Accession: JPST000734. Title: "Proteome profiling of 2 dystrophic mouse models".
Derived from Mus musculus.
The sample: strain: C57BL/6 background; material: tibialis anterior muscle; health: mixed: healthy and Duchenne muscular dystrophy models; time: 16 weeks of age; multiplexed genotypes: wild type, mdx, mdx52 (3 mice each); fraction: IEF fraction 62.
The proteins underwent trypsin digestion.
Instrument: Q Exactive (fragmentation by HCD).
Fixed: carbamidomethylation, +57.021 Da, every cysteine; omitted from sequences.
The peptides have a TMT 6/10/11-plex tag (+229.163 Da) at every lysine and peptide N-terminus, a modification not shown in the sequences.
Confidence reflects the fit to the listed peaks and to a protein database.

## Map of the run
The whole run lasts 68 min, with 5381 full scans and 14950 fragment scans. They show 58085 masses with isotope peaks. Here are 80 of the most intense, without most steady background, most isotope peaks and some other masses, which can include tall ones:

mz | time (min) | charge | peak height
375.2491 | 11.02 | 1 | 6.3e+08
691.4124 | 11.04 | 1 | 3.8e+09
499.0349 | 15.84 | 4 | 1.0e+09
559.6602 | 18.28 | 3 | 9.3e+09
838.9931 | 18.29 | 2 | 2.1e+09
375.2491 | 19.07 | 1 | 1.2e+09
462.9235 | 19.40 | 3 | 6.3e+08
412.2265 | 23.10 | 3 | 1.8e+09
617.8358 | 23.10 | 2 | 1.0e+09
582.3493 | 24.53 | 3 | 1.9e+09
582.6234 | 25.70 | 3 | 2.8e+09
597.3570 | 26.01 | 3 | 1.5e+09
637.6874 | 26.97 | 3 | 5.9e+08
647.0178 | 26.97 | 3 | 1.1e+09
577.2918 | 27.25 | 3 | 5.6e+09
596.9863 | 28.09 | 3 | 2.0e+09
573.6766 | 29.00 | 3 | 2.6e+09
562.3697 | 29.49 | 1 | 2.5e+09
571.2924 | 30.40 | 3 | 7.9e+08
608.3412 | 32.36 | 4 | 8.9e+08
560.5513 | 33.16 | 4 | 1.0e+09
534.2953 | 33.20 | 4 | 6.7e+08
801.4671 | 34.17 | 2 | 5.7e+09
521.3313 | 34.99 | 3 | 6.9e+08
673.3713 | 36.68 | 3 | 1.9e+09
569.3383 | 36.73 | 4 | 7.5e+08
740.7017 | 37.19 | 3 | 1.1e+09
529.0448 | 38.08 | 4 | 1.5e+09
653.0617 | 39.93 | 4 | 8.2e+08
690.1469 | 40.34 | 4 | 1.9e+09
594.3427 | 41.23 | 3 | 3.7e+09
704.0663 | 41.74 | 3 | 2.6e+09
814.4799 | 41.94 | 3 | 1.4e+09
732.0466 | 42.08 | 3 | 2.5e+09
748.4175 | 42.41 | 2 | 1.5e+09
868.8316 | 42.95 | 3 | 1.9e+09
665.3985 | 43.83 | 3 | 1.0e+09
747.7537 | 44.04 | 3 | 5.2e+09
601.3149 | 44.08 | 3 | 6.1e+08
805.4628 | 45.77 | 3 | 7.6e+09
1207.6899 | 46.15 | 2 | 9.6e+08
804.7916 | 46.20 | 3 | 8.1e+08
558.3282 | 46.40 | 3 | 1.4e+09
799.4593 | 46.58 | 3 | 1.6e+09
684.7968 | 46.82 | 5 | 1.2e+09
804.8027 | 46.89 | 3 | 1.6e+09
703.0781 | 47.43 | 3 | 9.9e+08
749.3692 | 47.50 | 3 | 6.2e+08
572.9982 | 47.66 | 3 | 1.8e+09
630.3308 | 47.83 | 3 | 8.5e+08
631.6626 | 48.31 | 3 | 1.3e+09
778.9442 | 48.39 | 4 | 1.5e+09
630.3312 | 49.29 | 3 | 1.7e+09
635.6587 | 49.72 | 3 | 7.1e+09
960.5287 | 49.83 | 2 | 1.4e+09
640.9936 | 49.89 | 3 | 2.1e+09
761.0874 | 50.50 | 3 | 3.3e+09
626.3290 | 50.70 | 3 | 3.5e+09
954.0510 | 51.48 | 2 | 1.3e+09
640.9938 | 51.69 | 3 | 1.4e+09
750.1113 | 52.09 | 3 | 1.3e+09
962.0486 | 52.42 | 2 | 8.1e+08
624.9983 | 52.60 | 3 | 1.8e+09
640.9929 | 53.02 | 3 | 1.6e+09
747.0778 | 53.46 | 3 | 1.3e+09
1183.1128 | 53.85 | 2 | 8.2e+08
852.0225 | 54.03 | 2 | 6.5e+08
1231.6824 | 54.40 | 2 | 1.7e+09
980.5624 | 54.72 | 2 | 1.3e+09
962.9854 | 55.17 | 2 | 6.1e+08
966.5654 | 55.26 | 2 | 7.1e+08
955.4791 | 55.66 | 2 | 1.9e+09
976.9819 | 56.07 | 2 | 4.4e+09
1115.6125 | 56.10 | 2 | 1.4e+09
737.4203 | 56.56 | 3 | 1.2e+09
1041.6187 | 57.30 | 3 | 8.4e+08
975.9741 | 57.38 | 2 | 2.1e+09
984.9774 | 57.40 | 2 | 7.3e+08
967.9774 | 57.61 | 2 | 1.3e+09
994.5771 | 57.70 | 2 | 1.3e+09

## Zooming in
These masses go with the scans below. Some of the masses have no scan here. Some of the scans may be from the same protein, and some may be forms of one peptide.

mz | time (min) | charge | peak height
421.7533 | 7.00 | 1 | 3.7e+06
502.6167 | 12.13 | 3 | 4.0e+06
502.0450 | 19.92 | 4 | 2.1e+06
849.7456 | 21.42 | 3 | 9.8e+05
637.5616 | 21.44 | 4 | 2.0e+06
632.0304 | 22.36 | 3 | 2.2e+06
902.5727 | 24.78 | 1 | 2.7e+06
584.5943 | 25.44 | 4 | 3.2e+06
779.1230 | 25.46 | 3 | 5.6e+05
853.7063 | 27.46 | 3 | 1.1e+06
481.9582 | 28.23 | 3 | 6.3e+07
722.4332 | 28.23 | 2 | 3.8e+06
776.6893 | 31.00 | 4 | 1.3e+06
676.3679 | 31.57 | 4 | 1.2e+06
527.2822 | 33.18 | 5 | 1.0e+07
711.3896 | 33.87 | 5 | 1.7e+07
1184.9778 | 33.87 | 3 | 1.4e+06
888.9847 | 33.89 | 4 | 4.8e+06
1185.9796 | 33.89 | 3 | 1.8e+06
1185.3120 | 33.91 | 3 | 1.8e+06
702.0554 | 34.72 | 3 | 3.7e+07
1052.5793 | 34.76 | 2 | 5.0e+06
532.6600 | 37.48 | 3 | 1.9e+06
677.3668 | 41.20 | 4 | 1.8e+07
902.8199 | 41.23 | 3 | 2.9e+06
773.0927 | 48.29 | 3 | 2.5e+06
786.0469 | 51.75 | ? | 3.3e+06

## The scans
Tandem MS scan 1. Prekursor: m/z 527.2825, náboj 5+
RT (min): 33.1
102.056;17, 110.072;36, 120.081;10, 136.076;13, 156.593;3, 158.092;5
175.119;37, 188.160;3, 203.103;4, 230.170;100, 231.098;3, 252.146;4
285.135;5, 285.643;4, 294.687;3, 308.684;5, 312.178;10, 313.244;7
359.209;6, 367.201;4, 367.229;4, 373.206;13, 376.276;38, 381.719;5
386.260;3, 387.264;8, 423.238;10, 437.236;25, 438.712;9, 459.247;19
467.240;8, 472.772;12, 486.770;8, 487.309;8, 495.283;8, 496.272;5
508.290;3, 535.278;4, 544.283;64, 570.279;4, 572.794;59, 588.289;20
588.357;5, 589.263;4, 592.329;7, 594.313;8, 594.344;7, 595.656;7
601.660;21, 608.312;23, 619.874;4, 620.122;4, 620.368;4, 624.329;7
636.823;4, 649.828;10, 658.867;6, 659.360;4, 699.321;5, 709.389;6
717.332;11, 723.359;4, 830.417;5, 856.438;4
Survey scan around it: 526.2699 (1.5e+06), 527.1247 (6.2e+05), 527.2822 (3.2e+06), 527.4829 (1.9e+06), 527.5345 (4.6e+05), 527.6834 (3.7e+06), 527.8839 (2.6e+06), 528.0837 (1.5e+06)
Assigned peaks: 175.119: y1, 312.178: y2, 156.593: y2++, 459.247: y3, 588.289: y4, 717.332: y5, 830.417: y6, 594.344: y7++, 658.867: y8++, 709.389: y9++, 308.684: b3++, 373.206: b4++, 437.236: b5++, 486.770: b6++, 544.283: b7++, 572.794: b8++, 608.312: b9++, 723.359: b11++, 601.660: b12+++, 158.092: y1-NH3, 570.279: y4-H2O, 285.643: y4-H2O++, 699.321: y5-H2O, 856.438: b5-NH3, 535.278: b7-H2O++, 649.828: b10-H2O++, 203.103: int TE-CO, 231.098: int TE, 285.135: int FH, 487.309: int EK, 588.357: int TEK, 102.056: immonium E, 110.072: immonium H, 120.081: immonium F, 230.170: cleaved tag
Possible peptides:
* TREEQVDGATEKLEEFHR (very strong, 99%)
From: Dystonin (Dst, Q91ZU6)

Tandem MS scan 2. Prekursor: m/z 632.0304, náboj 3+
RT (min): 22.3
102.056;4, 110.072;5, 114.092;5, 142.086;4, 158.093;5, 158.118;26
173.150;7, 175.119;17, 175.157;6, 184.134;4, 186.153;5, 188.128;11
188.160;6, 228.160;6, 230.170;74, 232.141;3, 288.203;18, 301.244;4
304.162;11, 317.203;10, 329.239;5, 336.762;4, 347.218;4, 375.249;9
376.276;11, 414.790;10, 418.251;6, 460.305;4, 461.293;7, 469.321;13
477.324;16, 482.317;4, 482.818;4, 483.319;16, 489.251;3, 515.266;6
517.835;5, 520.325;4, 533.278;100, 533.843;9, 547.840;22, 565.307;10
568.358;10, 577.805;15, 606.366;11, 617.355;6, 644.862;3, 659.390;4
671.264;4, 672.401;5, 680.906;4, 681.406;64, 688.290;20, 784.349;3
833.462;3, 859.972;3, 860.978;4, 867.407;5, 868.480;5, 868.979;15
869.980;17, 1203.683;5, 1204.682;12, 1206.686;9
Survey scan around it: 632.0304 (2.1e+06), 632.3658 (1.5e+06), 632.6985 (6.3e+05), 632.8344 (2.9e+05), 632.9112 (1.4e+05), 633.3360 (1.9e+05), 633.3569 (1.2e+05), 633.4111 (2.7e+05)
Assigned peaks: 376.276: y1, 477.324: y2, 606.366: y3, 482.317: y4++, 517.835: y5++, 568.358: y6++, 681.406: y8++, 317.203: b1, 418.251: b2, 533.278: b3, 644.862: b8++, 672.401: y8-H2O++, 515.266: b3-H2O, 659.390: int ETAK, 102.056: immonium E, 230.170: cleaved tag, 482.818: y4++ iso1
Possible peptides:
* STDPETAKETK (very strong, 99%)
From: Protein PRRC2C (Prrc2c, Q3TLH4)

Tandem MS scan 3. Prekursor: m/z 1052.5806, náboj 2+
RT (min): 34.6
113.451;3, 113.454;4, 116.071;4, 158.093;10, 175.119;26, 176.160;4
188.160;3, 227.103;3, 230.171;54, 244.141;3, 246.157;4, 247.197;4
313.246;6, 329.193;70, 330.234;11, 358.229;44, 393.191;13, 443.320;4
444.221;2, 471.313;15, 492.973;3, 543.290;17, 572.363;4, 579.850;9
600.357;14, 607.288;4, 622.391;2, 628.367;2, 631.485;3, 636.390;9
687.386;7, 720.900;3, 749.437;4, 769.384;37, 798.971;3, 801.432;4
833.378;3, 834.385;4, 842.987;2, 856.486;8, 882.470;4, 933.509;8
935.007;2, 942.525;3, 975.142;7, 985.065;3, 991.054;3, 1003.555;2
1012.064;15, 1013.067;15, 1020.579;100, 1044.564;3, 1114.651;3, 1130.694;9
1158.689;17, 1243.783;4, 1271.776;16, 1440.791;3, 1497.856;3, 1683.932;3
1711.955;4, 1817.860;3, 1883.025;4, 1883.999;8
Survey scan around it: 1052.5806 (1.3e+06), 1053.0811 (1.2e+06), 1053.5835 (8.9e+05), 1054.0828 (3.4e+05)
Assigned peaks: 175.119: y1, 246.157: y2, 393.191: y3, 607.288: y5, 833.378: y7, 358.229: b1, 471.313: b2, 600.357: b3, 687.386: b4, 801.432: b5, 1158.689: b6, 1271.776: b7, 636.390: b7++, 1497.856: b9, 749.437: b9++, 798.971: b10++, 1711.955: b11, 856.486: b11++, 158.093: y1-NH3, 329.193: y3-CH4SO, 444.221: y4-CH4SO, 543.290: y5-CH4SO, 769.384: y7-CH4SO, 882.470: y8-CH4SO, 330.234: a1, 443.320: a2, 572.363: a3, 1130.694: a6, 1243.783: a7, 1020.579: prec-CH4SO++, 230.171: cleaved tag
Possible peptides:
* QLESNKIPEVDM(ox)AR (very strong, 99%)
From: Prosaposin (Psap, Q61207)

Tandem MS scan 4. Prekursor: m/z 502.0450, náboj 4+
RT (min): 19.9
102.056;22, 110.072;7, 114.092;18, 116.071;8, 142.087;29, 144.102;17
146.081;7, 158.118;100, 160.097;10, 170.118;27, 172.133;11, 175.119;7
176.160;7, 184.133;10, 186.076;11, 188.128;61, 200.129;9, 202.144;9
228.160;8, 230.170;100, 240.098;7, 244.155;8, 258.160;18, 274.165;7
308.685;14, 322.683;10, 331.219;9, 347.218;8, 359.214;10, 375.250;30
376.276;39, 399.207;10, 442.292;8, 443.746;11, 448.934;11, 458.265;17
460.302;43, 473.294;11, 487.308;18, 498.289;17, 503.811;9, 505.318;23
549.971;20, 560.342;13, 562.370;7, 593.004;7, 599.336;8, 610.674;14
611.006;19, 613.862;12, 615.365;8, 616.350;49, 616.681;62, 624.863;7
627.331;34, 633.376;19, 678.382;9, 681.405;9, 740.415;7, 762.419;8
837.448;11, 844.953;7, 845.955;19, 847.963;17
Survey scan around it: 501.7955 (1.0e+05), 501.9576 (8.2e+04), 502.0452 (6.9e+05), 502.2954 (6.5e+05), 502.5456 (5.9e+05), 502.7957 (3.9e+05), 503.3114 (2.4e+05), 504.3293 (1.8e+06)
Assigned peaks: 376.276: y1, 505.318: y2, 633.376: y3, 762.419: y4, 560.342: y5++, 624.863: y6++, 681.405: y7++, 359.214: b1, 258.160: b2++, 322.683: b3++, 443.746: b5++, 458.265: b7+++, 487.308: y2-H2O, 244.155: y2-H2O++, 615.365: y3-H2O, 498.289: b2-NH3, 627.331: b3-NH3, 740.415: b4-NH3, 613.862: b6-NH3++, 678.382: b7-NH3++, 331.219: a1, 616.350: int EKE, 102.056: immonium E, 230.170: cleaved tag
Possible peptides:
* ERELEKEQEK (very strong, 99%)
From: Protein PRRC2C (Prrc2c, Q3TLH4)

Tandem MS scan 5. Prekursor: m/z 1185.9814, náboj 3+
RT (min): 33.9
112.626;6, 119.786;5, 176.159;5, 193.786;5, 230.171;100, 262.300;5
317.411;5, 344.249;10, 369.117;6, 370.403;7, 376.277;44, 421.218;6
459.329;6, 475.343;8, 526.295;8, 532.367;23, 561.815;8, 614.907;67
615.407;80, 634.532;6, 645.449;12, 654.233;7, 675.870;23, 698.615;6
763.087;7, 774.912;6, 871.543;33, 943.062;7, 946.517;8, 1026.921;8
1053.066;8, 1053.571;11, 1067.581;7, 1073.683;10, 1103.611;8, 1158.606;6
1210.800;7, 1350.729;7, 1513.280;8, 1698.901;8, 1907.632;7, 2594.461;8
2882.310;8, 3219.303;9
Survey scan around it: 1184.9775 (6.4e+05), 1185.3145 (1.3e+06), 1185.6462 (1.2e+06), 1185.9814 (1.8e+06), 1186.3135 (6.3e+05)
Assigned peaks: 376.277: y1, 475.343: y2, 532.367: y3, 645.449: y4, 871.543: y6, 614.907: y7++, 946.517: y14++, 526.295: b7++, 561.815: b8++, 1350.729: b10, 675.870: b10++, 1210.800: y7-H2O, 459.329: a2, 230.171: cleaved tag, 615.407: y7++ iso1
Possible peptides:
* RTLHEGQAVEVPDESSSSADKPELGVK selected as M+3 (strong, 90%)
From: Cardiomyopathy-associated protein 5 (Cmya5, Q70KF4)

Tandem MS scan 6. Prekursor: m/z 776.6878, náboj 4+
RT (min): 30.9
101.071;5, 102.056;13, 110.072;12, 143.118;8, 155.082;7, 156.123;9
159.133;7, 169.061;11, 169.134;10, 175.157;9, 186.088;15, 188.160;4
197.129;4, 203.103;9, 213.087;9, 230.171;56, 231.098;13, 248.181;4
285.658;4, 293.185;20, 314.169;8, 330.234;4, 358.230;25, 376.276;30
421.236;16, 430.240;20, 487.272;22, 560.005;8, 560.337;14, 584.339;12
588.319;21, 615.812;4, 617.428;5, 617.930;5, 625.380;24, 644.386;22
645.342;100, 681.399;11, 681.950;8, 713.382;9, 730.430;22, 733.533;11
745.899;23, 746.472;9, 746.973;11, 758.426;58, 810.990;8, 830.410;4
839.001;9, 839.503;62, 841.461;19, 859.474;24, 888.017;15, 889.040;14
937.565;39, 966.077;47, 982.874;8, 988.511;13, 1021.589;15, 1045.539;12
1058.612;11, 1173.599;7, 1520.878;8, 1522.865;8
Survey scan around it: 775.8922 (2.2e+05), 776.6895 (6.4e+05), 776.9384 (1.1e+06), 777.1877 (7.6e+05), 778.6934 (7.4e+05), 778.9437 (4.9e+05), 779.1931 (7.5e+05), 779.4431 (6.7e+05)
Assigned peaks: 376.276: y1, 733.533: y2, 617.428: y4++, 681.950: y5++, 746.472: y6++, 810.990: y7++, 839.503: y8++, 560.005: y8+++, 889.040: y9++, 937.565: y10++, 625.380: y10+++, 966.077: y11++, 644.386: y11+++, 1058.612: y13++, 358.230: b1, 487.272: b2, 588.319: b3, 645.342: b4, 758.426: b5, 859.474: b6, 988.511: b7, 1045.539: b8, 1173.599: b9, 1021.589: y12-NH3++, 841.461: b6-H2O, 330.234: a1, 730.430: a5, 155.082: int GP, 169.134: int PV-CO, 186.088: int GQ, 197.129: int PV, 203.103: int ET-CO, 213.087: int ET-H2O, 231.098: int ET, 101.071: immonium Q, 102.056: immonium E, 230.171: cleaved tag, 560.337: y8+++ iso1, 617.930: y4++ iso1, 746.973: y6++ iso1
Possible peptides:
* QETGITEGQGPVGEEEE(me)KKK (moderate, 80%)
* QETGITEGQGPVGEEE(me)EKKK (very weak, 5%)
Positional isomers that this scan does not fully resolve.
From: Density-regulated protein (Denr, Q9CQJ6)

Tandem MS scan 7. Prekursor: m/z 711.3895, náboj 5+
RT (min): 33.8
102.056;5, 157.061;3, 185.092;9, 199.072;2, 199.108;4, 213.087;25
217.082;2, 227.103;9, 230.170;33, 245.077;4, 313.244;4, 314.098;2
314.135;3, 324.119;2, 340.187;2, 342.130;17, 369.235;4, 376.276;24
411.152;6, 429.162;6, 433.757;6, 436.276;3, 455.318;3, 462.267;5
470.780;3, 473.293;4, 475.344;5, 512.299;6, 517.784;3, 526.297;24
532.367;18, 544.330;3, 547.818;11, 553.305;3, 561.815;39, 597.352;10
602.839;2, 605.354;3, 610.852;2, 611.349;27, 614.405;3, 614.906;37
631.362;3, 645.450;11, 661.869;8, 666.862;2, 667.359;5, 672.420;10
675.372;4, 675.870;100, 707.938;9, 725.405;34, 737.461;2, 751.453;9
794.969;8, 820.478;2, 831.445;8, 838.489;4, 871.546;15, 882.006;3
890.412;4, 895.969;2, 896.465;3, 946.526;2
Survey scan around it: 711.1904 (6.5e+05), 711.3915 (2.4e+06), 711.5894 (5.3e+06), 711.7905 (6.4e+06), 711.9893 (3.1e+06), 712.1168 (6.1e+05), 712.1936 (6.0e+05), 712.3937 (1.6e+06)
Assigned peaks: 376.276: y1, 475.344: y2, 532.367: y3, 645.450: y4, 871.546: y6, 436.276: y6++, 614.906: y7++, 672.420: y8++, 707.938: y9++, 751.453: y10++, 794.969: y11++, 838.489: y12++, 882.006: y13++, 946.526: y14++, 737.461: b4, 369.235: b4++, 433.757: b5++, 462.267: b6++, 526.297: b7++, 561.815: b8++, 611.349: b9++, 675.870: b10++, 725.405: b11++, 831.445: b13++, 895.969: b14++, 517.784: b7-NH3++, 553.305: b8-NH3++, 602.839: b9-NH3++, 666.862: b10-H2O++, 667.359: b10-NH3++, 185.092: int PD-CO, 199.072: int ES-H2O, 199.108: int PE-CO, 213.087: int PD, 217.082: int ES, 227.103: int PE, 245.077: int DE, 324.119: int PDE-H2O, 340.187: int PEL, 342.130: int PDE, 429.162: int PDES, 455.318: int KP, 473.293: int DK, 544.330: int ADK, 631.362: int SADK, 102.056: immonium E, 230.170: cleaved tag, 896.465: b14++ iso1
Possible peptides:
* RTLHEGQAVEVPDESSSSADKPELGVK (very strong, 99%)
From: Cardiomyopathy-associated protein 5 (Cmya5, Q70KF4)

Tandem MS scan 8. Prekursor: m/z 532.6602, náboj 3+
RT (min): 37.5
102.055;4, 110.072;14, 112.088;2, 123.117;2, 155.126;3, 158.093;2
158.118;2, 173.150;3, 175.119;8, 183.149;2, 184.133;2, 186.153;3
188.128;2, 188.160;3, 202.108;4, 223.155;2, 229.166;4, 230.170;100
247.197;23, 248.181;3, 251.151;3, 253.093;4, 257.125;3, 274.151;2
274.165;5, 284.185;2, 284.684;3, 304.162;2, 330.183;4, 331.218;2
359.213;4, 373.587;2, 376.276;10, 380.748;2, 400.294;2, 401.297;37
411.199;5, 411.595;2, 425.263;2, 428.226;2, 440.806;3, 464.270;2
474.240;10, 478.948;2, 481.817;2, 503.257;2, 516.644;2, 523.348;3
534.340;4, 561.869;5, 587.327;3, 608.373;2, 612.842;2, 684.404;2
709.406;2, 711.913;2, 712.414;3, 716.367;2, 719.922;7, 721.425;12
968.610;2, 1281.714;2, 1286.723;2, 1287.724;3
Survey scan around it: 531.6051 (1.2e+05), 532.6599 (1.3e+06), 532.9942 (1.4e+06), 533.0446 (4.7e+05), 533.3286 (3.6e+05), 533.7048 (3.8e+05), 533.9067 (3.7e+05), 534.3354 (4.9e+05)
Assigned peaks: 376.276: y1, 523.348: y2, 440.806: y3++, 561.869: y5++, 359.213: b1, 474.240: b2, 587.327: b3, 716.367: b4, 331.218: a1, 102.055: immonium E, 230.170: cleaved tag
Possible peptides:
* EDLEKFK (strong, 90%)
From: C-terminal-binding protein 1 (Ctbp1, O88712) (or a close relative)

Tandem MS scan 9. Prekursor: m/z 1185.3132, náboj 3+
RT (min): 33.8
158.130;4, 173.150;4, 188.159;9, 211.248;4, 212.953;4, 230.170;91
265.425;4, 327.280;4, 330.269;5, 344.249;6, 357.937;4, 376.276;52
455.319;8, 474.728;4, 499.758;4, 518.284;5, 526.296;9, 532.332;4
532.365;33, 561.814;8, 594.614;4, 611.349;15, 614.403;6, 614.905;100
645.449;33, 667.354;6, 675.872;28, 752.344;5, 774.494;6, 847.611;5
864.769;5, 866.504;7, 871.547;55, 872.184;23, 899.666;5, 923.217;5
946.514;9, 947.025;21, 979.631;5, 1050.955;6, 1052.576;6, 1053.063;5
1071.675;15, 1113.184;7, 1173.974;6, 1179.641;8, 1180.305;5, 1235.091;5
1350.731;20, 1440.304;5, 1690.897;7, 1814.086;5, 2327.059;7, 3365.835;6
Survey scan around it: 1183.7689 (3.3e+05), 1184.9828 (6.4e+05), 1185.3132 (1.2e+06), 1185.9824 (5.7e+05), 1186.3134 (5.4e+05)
Assigned peaks: 376.276: y1, 532.365: y3, 645.449: y4, 774.494: y5, 871.547: y6, 614.905: y7++, 946.514: y14++, 866.504: b5, 526.296: b7++, 561.814: b8++, 611.349: b9++, 1350.731: b10, 675.872: b10++, 667.354: b10-NH3++, 455.319: int KP, 230.170: cleaved tag
Possible peptides:
* RTLHEGQAVEVPDESSSSADKPELGVK selected as M+1 (very strong, 99%)
From: Cardiomyopathy-associated protein 5 (Cmya5, Q70KF4)

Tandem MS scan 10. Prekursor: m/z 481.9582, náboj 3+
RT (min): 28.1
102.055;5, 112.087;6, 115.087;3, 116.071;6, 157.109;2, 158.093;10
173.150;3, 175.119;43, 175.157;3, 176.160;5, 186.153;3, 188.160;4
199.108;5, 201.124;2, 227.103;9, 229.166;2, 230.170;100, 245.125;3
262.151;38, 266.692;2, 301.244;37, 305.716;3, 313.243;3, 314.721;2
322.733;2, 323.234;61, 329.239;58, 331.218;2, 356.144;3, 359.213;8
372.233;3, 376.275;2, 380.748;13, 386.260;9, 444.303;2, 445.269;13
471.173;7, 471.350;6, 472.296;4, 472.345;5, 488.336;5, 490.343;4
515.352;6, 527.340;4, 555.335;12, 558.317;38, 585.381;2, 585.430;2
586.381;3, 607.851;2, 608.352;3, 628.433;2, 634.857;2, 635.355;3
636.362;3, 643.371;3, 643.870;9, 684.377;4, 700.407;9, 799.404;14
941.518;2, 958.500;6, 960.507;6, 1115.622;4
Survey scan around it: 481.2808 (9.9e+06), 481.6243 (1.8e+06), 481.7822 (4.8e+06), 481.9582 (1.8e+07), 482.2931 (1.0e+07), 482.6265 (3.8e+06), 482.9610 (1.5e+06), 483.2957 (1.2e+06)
Assigned peaks: 175.119: y1, 266.692: y2++, 323.234: y3++, 380.748: y4++, 445.269: y5++, 1115.622: y7, 558.317: y7++, 329.239: b1, 555.335: b3, 684.377: b4, 799.404: b5, 157.109: y1-H2O, 158.093: y1-NH3, 515.352: y2-NH3, 628.433: y3-NH3, 314.721: y3-NH3++, 372.233: y4-NH3++, 301.244: a1, 527.340: a3, 199.108: int PE-CO, 227.103: int PE, 356.144: int PEE, 471.173: int PEED, 471.350: int LK, 941.518: int PEEDLK, 102.055: immonium E, 112.087: immonium R-NH3, 230.170: cleaved tag
Possible peptides:
* VPEEDLKR (very strong, 99%)
From: T-complex protein 1 subunit eta (Cct7, P80313)

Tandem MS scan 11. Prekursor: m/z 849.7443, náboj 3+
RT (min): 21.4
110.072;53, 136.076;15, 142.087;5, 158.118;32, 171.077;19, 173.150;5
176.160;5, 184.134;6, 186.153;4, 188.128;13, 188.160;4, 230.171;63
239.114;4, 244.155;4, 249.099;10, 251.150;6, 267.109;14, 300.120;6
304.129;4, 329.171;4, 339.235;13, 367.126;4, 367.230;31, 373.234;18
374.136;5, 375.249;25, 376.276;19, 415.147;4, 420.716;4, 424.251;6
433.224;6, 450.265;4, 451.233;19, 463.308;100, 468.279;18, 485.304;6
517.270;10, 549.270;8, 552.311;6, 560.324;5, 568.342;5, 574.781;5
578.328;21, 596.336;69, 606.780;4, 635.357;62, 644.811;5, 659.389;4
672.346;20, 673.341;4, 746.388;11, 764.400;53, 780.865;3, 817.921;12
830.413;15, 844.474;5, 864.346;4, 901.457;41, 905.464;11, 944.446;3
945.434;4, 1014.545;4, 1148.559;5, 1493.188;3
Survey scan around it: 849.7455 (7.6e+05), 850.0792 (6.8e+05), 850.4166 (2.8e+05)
Assigned peaks: 376.276: y1, 463.308: y2, 635.357: y4, 764.400: y5, 901.457: y6, 451.233: y6++, 1014.545: y7, 367.230: b1, 468.279: b2, 596.336: b3, 420.716: b5++, 549.270: b7++, 606.780: b8++, 560.324: y3-H2O, 746.388: y5-H2O, 450.265: b2-H2O, 905.464: b6-CH4SO, 1148.559: b8-CH4SO, 339.235: a1, 568.342: a3, 239.114: int HE-CO, 249.099: int HE-H2O, 251.150: int LH, 267.109: int HE, 374.136: int PM(ox)E, 110.072: immonium H, 136.076: immonium Y, 230.171: cleaved tag
Possible peptides:
* HTQPM(ox)EQN(deam)GTYLHEGDSK (strong, 90%)
From: Dystonin (Dst, Q91ZU6)

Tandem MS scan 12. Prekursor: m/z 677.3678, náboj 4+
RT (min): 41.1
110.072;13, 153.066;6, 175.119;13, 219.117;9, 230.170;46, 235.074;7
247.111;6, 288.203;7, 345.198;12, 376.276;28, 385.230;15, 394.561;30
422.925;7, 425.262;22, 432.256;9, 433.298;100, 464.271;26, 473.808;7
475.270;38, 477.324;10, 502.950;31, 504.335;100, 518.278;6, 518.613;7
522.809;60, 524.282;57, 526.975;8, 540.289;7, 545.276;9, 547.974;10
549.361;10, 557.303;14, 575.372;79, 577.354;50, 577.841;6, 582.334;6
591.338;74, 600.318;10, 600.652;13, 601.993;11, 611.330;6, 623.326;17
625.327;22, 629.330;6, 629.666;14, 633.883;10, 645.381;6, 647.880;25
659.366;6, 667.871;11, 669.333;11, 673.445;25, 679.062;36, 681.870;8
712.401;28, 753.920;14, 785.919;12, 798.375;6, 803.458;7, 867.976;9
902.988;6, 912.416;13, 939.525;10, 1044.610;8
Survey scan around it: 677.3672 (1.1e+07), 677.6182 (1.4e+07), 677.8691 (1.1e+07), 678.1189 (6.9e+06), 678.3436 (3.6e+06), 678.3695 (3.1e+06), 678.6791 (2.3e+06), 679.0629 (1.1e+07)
Assigned peaks: 376.276: y1, 433.298: y2, 504.335: y3, 575.372: y4, 345.198: b1, 1044.610: b5, 522.809: b5++, 591.338: b6++, 394.561: b6+++, 647.880: b7++, 432.256: b7+++, 712.401: b8++, 475.270: b8+++, 785.919: b9++, 524.282: b9+++, 557.303: b10+++, 600.318: b11+++, 629.330: b12+++, 582.334: b6-H2O++, 219.117: int M(ox)V-CO, 235.074: int SM(ox), 247.111: int M(ox)V, 110.072: immonium H, 230.170: cleaved tag, 600.652: b11+++ iso1
Possible peptides:
* DLNKDHIEM(ox)VESM(ox)VAAGK (very strong, 99%)
From: Adenosine 5'-monophosphoramidase HINT3 (Hint3, Q9CPS6)

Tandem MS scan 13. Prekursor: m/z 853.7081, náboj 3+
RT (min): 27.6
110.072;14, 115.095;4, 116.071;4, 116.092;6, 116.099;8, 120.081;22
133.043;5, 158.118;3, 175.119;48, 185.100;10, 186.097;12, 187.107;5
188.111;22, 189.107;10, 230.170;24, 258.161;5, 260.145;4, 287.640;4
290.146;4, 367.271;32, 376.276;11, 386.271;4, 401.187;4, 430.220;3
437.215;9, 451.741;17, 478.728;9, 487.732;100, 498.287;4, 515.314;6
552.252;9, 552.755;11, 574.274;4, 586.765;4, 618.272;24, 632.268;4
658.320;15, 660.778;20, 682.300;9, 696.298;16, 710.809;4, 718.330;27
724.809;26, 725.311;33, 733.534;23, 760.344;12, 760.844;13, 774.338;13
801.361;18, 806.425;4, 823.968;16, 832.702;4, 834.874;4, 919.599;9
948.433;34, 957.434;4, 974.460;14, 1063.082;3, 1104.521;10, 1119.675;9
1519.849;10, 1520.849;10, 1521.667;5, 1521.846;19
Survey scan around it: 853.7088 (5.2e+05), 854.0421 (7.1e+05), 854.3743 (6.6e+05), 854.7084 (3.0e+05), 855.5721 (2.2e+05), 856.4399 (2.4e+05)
Assigned peaks: 175.119: y1, 290.146: y2, 437.215: y3, 574.274: y4, 287.640: y4++, 718.330: y6, 386.271: b1, 515.314: b2, 258.161: b2++, 430.220: b5++, 974.460: b6, 487.732: b6++, 552.252: b7++, 632.268: b8++, 660.778: b9++, 696.298: b10++, 724.809: b11++, 774.338: b12++, 801.361: y7-CH4SO, 948.433: y8-CH4SO, 1104.521: y10-CH4SO, 498.287: b2-NH3, 658.320: b3-NH3, 957.434: b6-NH3, 478.728: b6-H2O++, 110.072: immonium H, 120.081: immonium F, 133.043: immonium C(cam), 230.170: cleaved tag, 552.755: b7++ iso1, 725.311: b11++ iso1
Possible peptides:
* RECPSDECGAGVFM(ox)GSHFDR (very strong, 99%)
From: Ubiquitin-ribosomal protein eS31 fusion protein (Rps27a, P62983)

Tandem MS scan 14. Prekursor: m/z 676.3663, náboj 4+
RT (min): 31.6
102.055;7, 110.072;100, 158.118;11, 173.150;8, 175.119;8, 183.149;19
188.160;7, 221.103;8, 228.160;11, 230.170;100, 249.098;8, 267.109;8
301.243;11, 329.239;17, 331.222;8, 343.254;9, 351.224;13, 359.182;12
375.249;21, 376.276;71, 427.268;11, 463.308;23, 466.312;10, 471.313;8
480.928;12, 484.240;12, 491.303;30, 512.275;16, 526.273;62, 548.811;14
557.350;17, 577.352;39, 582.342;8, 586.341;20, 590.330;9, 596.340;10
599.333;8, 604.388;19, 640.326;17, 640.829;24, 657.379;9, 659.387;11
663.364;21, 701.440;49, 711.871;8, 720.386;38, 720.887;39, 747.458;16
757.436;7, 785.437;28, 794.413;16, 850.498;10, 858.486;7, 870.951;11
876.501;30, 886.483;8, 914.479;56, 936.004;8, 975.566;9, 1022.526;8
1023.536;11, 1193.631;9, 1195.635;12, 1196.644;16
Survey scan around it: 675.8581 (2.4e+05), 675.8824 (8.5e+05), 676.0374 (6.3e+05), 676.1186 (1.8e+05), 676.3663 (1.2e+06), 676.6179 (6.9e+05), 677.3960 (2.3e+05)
Assigned peaks: 376.276: y1, 491.303: y2, 604.388: y3, 701.440: y4, 351.224: y4++, 427.268: b3++, 548.811: b6++, 599.333: b7++, 663.364: b8++, 720.386: b9++, 870.951: b12++, 794.413: y12-H2O++, 590.330: b7-H2O++, 711.871: b9-NH3++, 102.055: immonium E, 110.072: immonium H, 230.170: cleaved tag, 720.887: b9++ iso1
Possible peptides:
* KEHGGETQNVSDM(ox)IPLDK selected as M+1 (very strong, 98%)
From: Dystonin (Dst, Q91ZU6)

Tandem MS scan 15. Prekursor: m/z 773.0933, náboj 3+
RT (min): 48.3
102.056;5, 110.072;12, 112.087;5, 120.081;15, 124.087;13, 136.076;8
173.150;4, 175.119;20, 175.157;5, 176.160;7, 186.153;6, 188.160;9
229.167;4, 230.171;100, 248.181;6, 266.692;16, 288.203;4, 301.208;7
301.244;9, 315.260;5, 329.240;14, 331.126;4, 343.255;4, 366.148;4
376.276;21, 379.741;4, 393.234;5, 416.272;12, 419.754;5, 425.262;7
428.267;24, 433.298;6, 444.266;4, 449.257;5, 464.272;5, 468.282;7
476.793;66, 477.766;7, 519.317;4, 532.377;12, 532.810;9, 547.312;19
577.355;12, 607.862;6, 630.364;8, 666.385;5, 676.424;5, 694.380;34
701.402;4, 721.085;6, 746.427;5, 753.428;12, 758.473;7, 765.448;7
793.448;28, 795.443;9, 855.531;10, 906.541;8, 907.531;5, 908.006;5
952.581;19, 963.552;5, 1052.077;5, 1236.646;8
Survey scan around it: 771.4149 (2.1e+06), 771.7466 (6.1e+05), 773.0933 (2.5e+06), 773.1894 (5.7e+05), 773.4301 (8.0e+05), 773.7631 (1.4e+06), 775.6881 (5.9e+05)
Assigned peaks: 175.119: y1, 532.377: y2, 266.692: y2++, 758.473: y4, 379.741: y4++, 855.531: y5, 428.267: y5++, 952.581: y6, 476.793: y6++, 329.240: b1, 416.272: b2, 547.312: b3, 694.380: b4, 793.448: b5, 906.541: b6, 963.552: b7, 1236.646: b10, 419.754: y5-NH3++, 468.282: y6-NH3++, 301.244: a1, 519.317: a3, 666.385: a4, 331.126: int GTGD, 366.148: int SMF, 102.056: immonium E, 112.087: immonium R-NH3, 120.081: immonium F, 230.171: cleaved tag
Possible peptides:
* VSMFVLGTGDEPPPEKR (very strong, 99%)
From: Myoferlin (Myof, Q69ZN7)

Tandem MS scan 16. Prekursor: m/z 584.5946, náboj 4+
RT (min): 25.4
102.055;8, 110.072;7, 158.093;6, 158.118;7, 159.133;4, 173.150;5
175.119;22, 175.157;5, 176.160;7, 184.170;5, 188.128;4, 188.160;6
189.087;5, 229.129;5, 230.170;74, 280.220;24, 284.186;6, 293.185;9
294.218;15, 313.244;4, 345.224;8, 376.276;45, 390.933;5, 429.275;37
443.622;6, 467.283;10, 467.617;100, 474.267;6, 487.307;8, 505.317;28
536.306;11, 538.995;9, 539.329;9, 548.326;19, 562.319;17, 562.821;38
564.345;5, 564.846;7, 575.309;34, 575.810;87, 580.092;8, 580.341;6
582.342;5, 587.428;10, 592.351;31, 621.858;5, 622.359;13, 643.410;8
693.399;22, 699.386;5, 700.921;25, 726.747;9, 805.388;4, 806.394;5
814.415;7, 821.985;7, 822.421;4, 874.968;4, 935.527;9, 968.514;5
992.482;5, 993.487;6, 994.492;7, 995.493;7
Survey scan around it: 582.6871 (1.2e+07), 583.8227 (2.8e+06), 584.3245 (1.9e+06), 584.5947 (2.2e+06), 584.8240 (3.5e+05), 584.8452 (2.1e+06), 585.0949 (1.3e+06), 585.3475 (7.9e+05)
Assigned peaks: 376.276: y1, 505.317: y2, 592.351: y3, 693.399: y4, 935.527: y6, 874.968: y11++, 587.428: b1, 294.218: b1++, 390.933: b4+++, 643.410: b5++, 429.275: b5+++, 700.921: b6++, 467.617: b6+++, 821.985: b8++, 548.326: b8+++, 487.307: y2-H2O, 580.092: prec-H2O++++, 580.341: prec-NH3++++, 189.087: int TS, 699.386: int PKED, 814.415: int PKEDD, 102.055: immonium E, 230.170: cleaved tag
Possible peptides:
* KPKEDDLETSEK (very strong, 99%)
From: A-kinase anchor protein 12 (Akap12, Q9WTQ5)

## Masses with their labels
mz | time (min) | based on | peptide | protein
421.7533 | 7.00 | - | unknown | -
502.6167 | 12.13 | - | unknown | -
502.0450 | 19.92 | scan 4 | ERELEKEQEK | Prrc2c
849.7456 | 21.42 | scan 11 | HTQPM(ox)EQN(deam)GTYLHEGDSK | Dst
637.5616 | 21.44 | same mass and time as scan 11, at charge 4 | HTQPM(ox)EQN(deam)GTYLHEGDSK | Dst
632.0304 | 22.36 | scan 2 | STDPETAKETK | Prrc2c
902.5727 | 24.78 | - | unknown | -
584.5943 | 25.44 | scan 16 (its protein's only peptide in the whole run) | KPKEDDLETSEK | Akap12 (rests on one peptide)
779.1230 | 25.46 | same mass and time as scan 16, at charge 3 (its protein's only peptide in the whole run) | KPKEDDLETSEK | Akap12 (rests on one peptide)
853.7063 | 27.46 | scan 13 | RECPSDECGAGVFM(ox)GSHFDR | Rps27a
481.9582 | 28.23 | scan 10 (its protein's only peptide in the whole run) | VPEEDLKR | Cct7 (rests on one peptide)
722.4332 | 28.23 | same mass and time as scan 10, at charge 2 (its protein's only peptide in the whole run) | VPEEDLKR | Cct7 (rests on one peptide)
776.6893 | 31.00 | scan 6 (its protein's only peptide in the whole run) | QETGITEGQGPVGEEEE(me)KKK (site uncertain) | Denr (rests on one peptide)
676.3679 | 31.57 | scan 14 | KEHGGETQNVSDM(ox)IPLDK selected as M+1 | Dst
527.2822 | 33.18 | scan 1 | TREEQVDGATEKLEEFHR | Dst
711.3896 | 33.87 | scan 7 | RTLHEGQAVEVPDESSSSADKPELGVK | Cmya5
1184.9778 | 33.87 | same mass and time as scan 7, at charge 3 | RTLHEGQAVEVPDESSSSADKPELGVK | Cmya5
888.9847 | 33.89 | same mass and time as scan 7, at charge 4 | RTLHEGQAVEVPDESSSSADKPELGVK | Cmya5
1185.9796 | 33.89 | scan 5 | RTLHEGQAVEVPDESSSSADKPELGVK selected as M+3 | Cmya5
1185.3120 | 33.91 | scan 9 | RTLHEGQAVEVPDESSSSADKPELGVK selected as M+1 | Cmya5
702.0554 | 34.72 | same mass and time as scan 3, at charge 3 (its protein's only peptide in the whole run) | QLESNKIPEVDM(ox)AR | Psap (rests on one peptide)
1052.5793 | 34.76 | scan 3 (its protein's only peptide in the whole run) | QLESNKIPEVDM(ox)AR | Psap (rests on one peptide)
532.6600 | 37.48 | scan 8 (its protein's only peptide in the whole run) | EDLEKFK | Ctbp1 (or a close relative) (rests on one peptide)
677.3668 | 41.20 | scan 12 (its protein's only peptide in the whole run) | DLNKDHIEM(ox)VESM(ox)VAAGK | Hint3 (rests on one peptide)
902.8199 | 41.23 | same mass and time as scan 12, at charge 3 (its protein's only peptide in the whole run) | DLNKDHIEM(ox)VESM(ox)VAAGK | Hint3 (rests on one peptide)
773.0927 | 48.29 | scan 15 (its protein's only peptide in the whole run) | VSMFVLGTGDEPPPEKR | Myof (rests on one peptide)
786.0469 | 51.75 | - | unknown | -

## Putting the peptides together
- Scans 1, 11 and 14: 3 peptides of Dystonin (Dst, Q91ZU6). These scans cover residues 2609-2626, 3726-3743 and 5202-5219 of its 7393 residues.
- Scans 2 and 4: 2 peptides of Protein PRRC2C (Prrc2c, Q3TLH4). These scans cover residues 523-532 and 2101-2111 of its 2846 residues.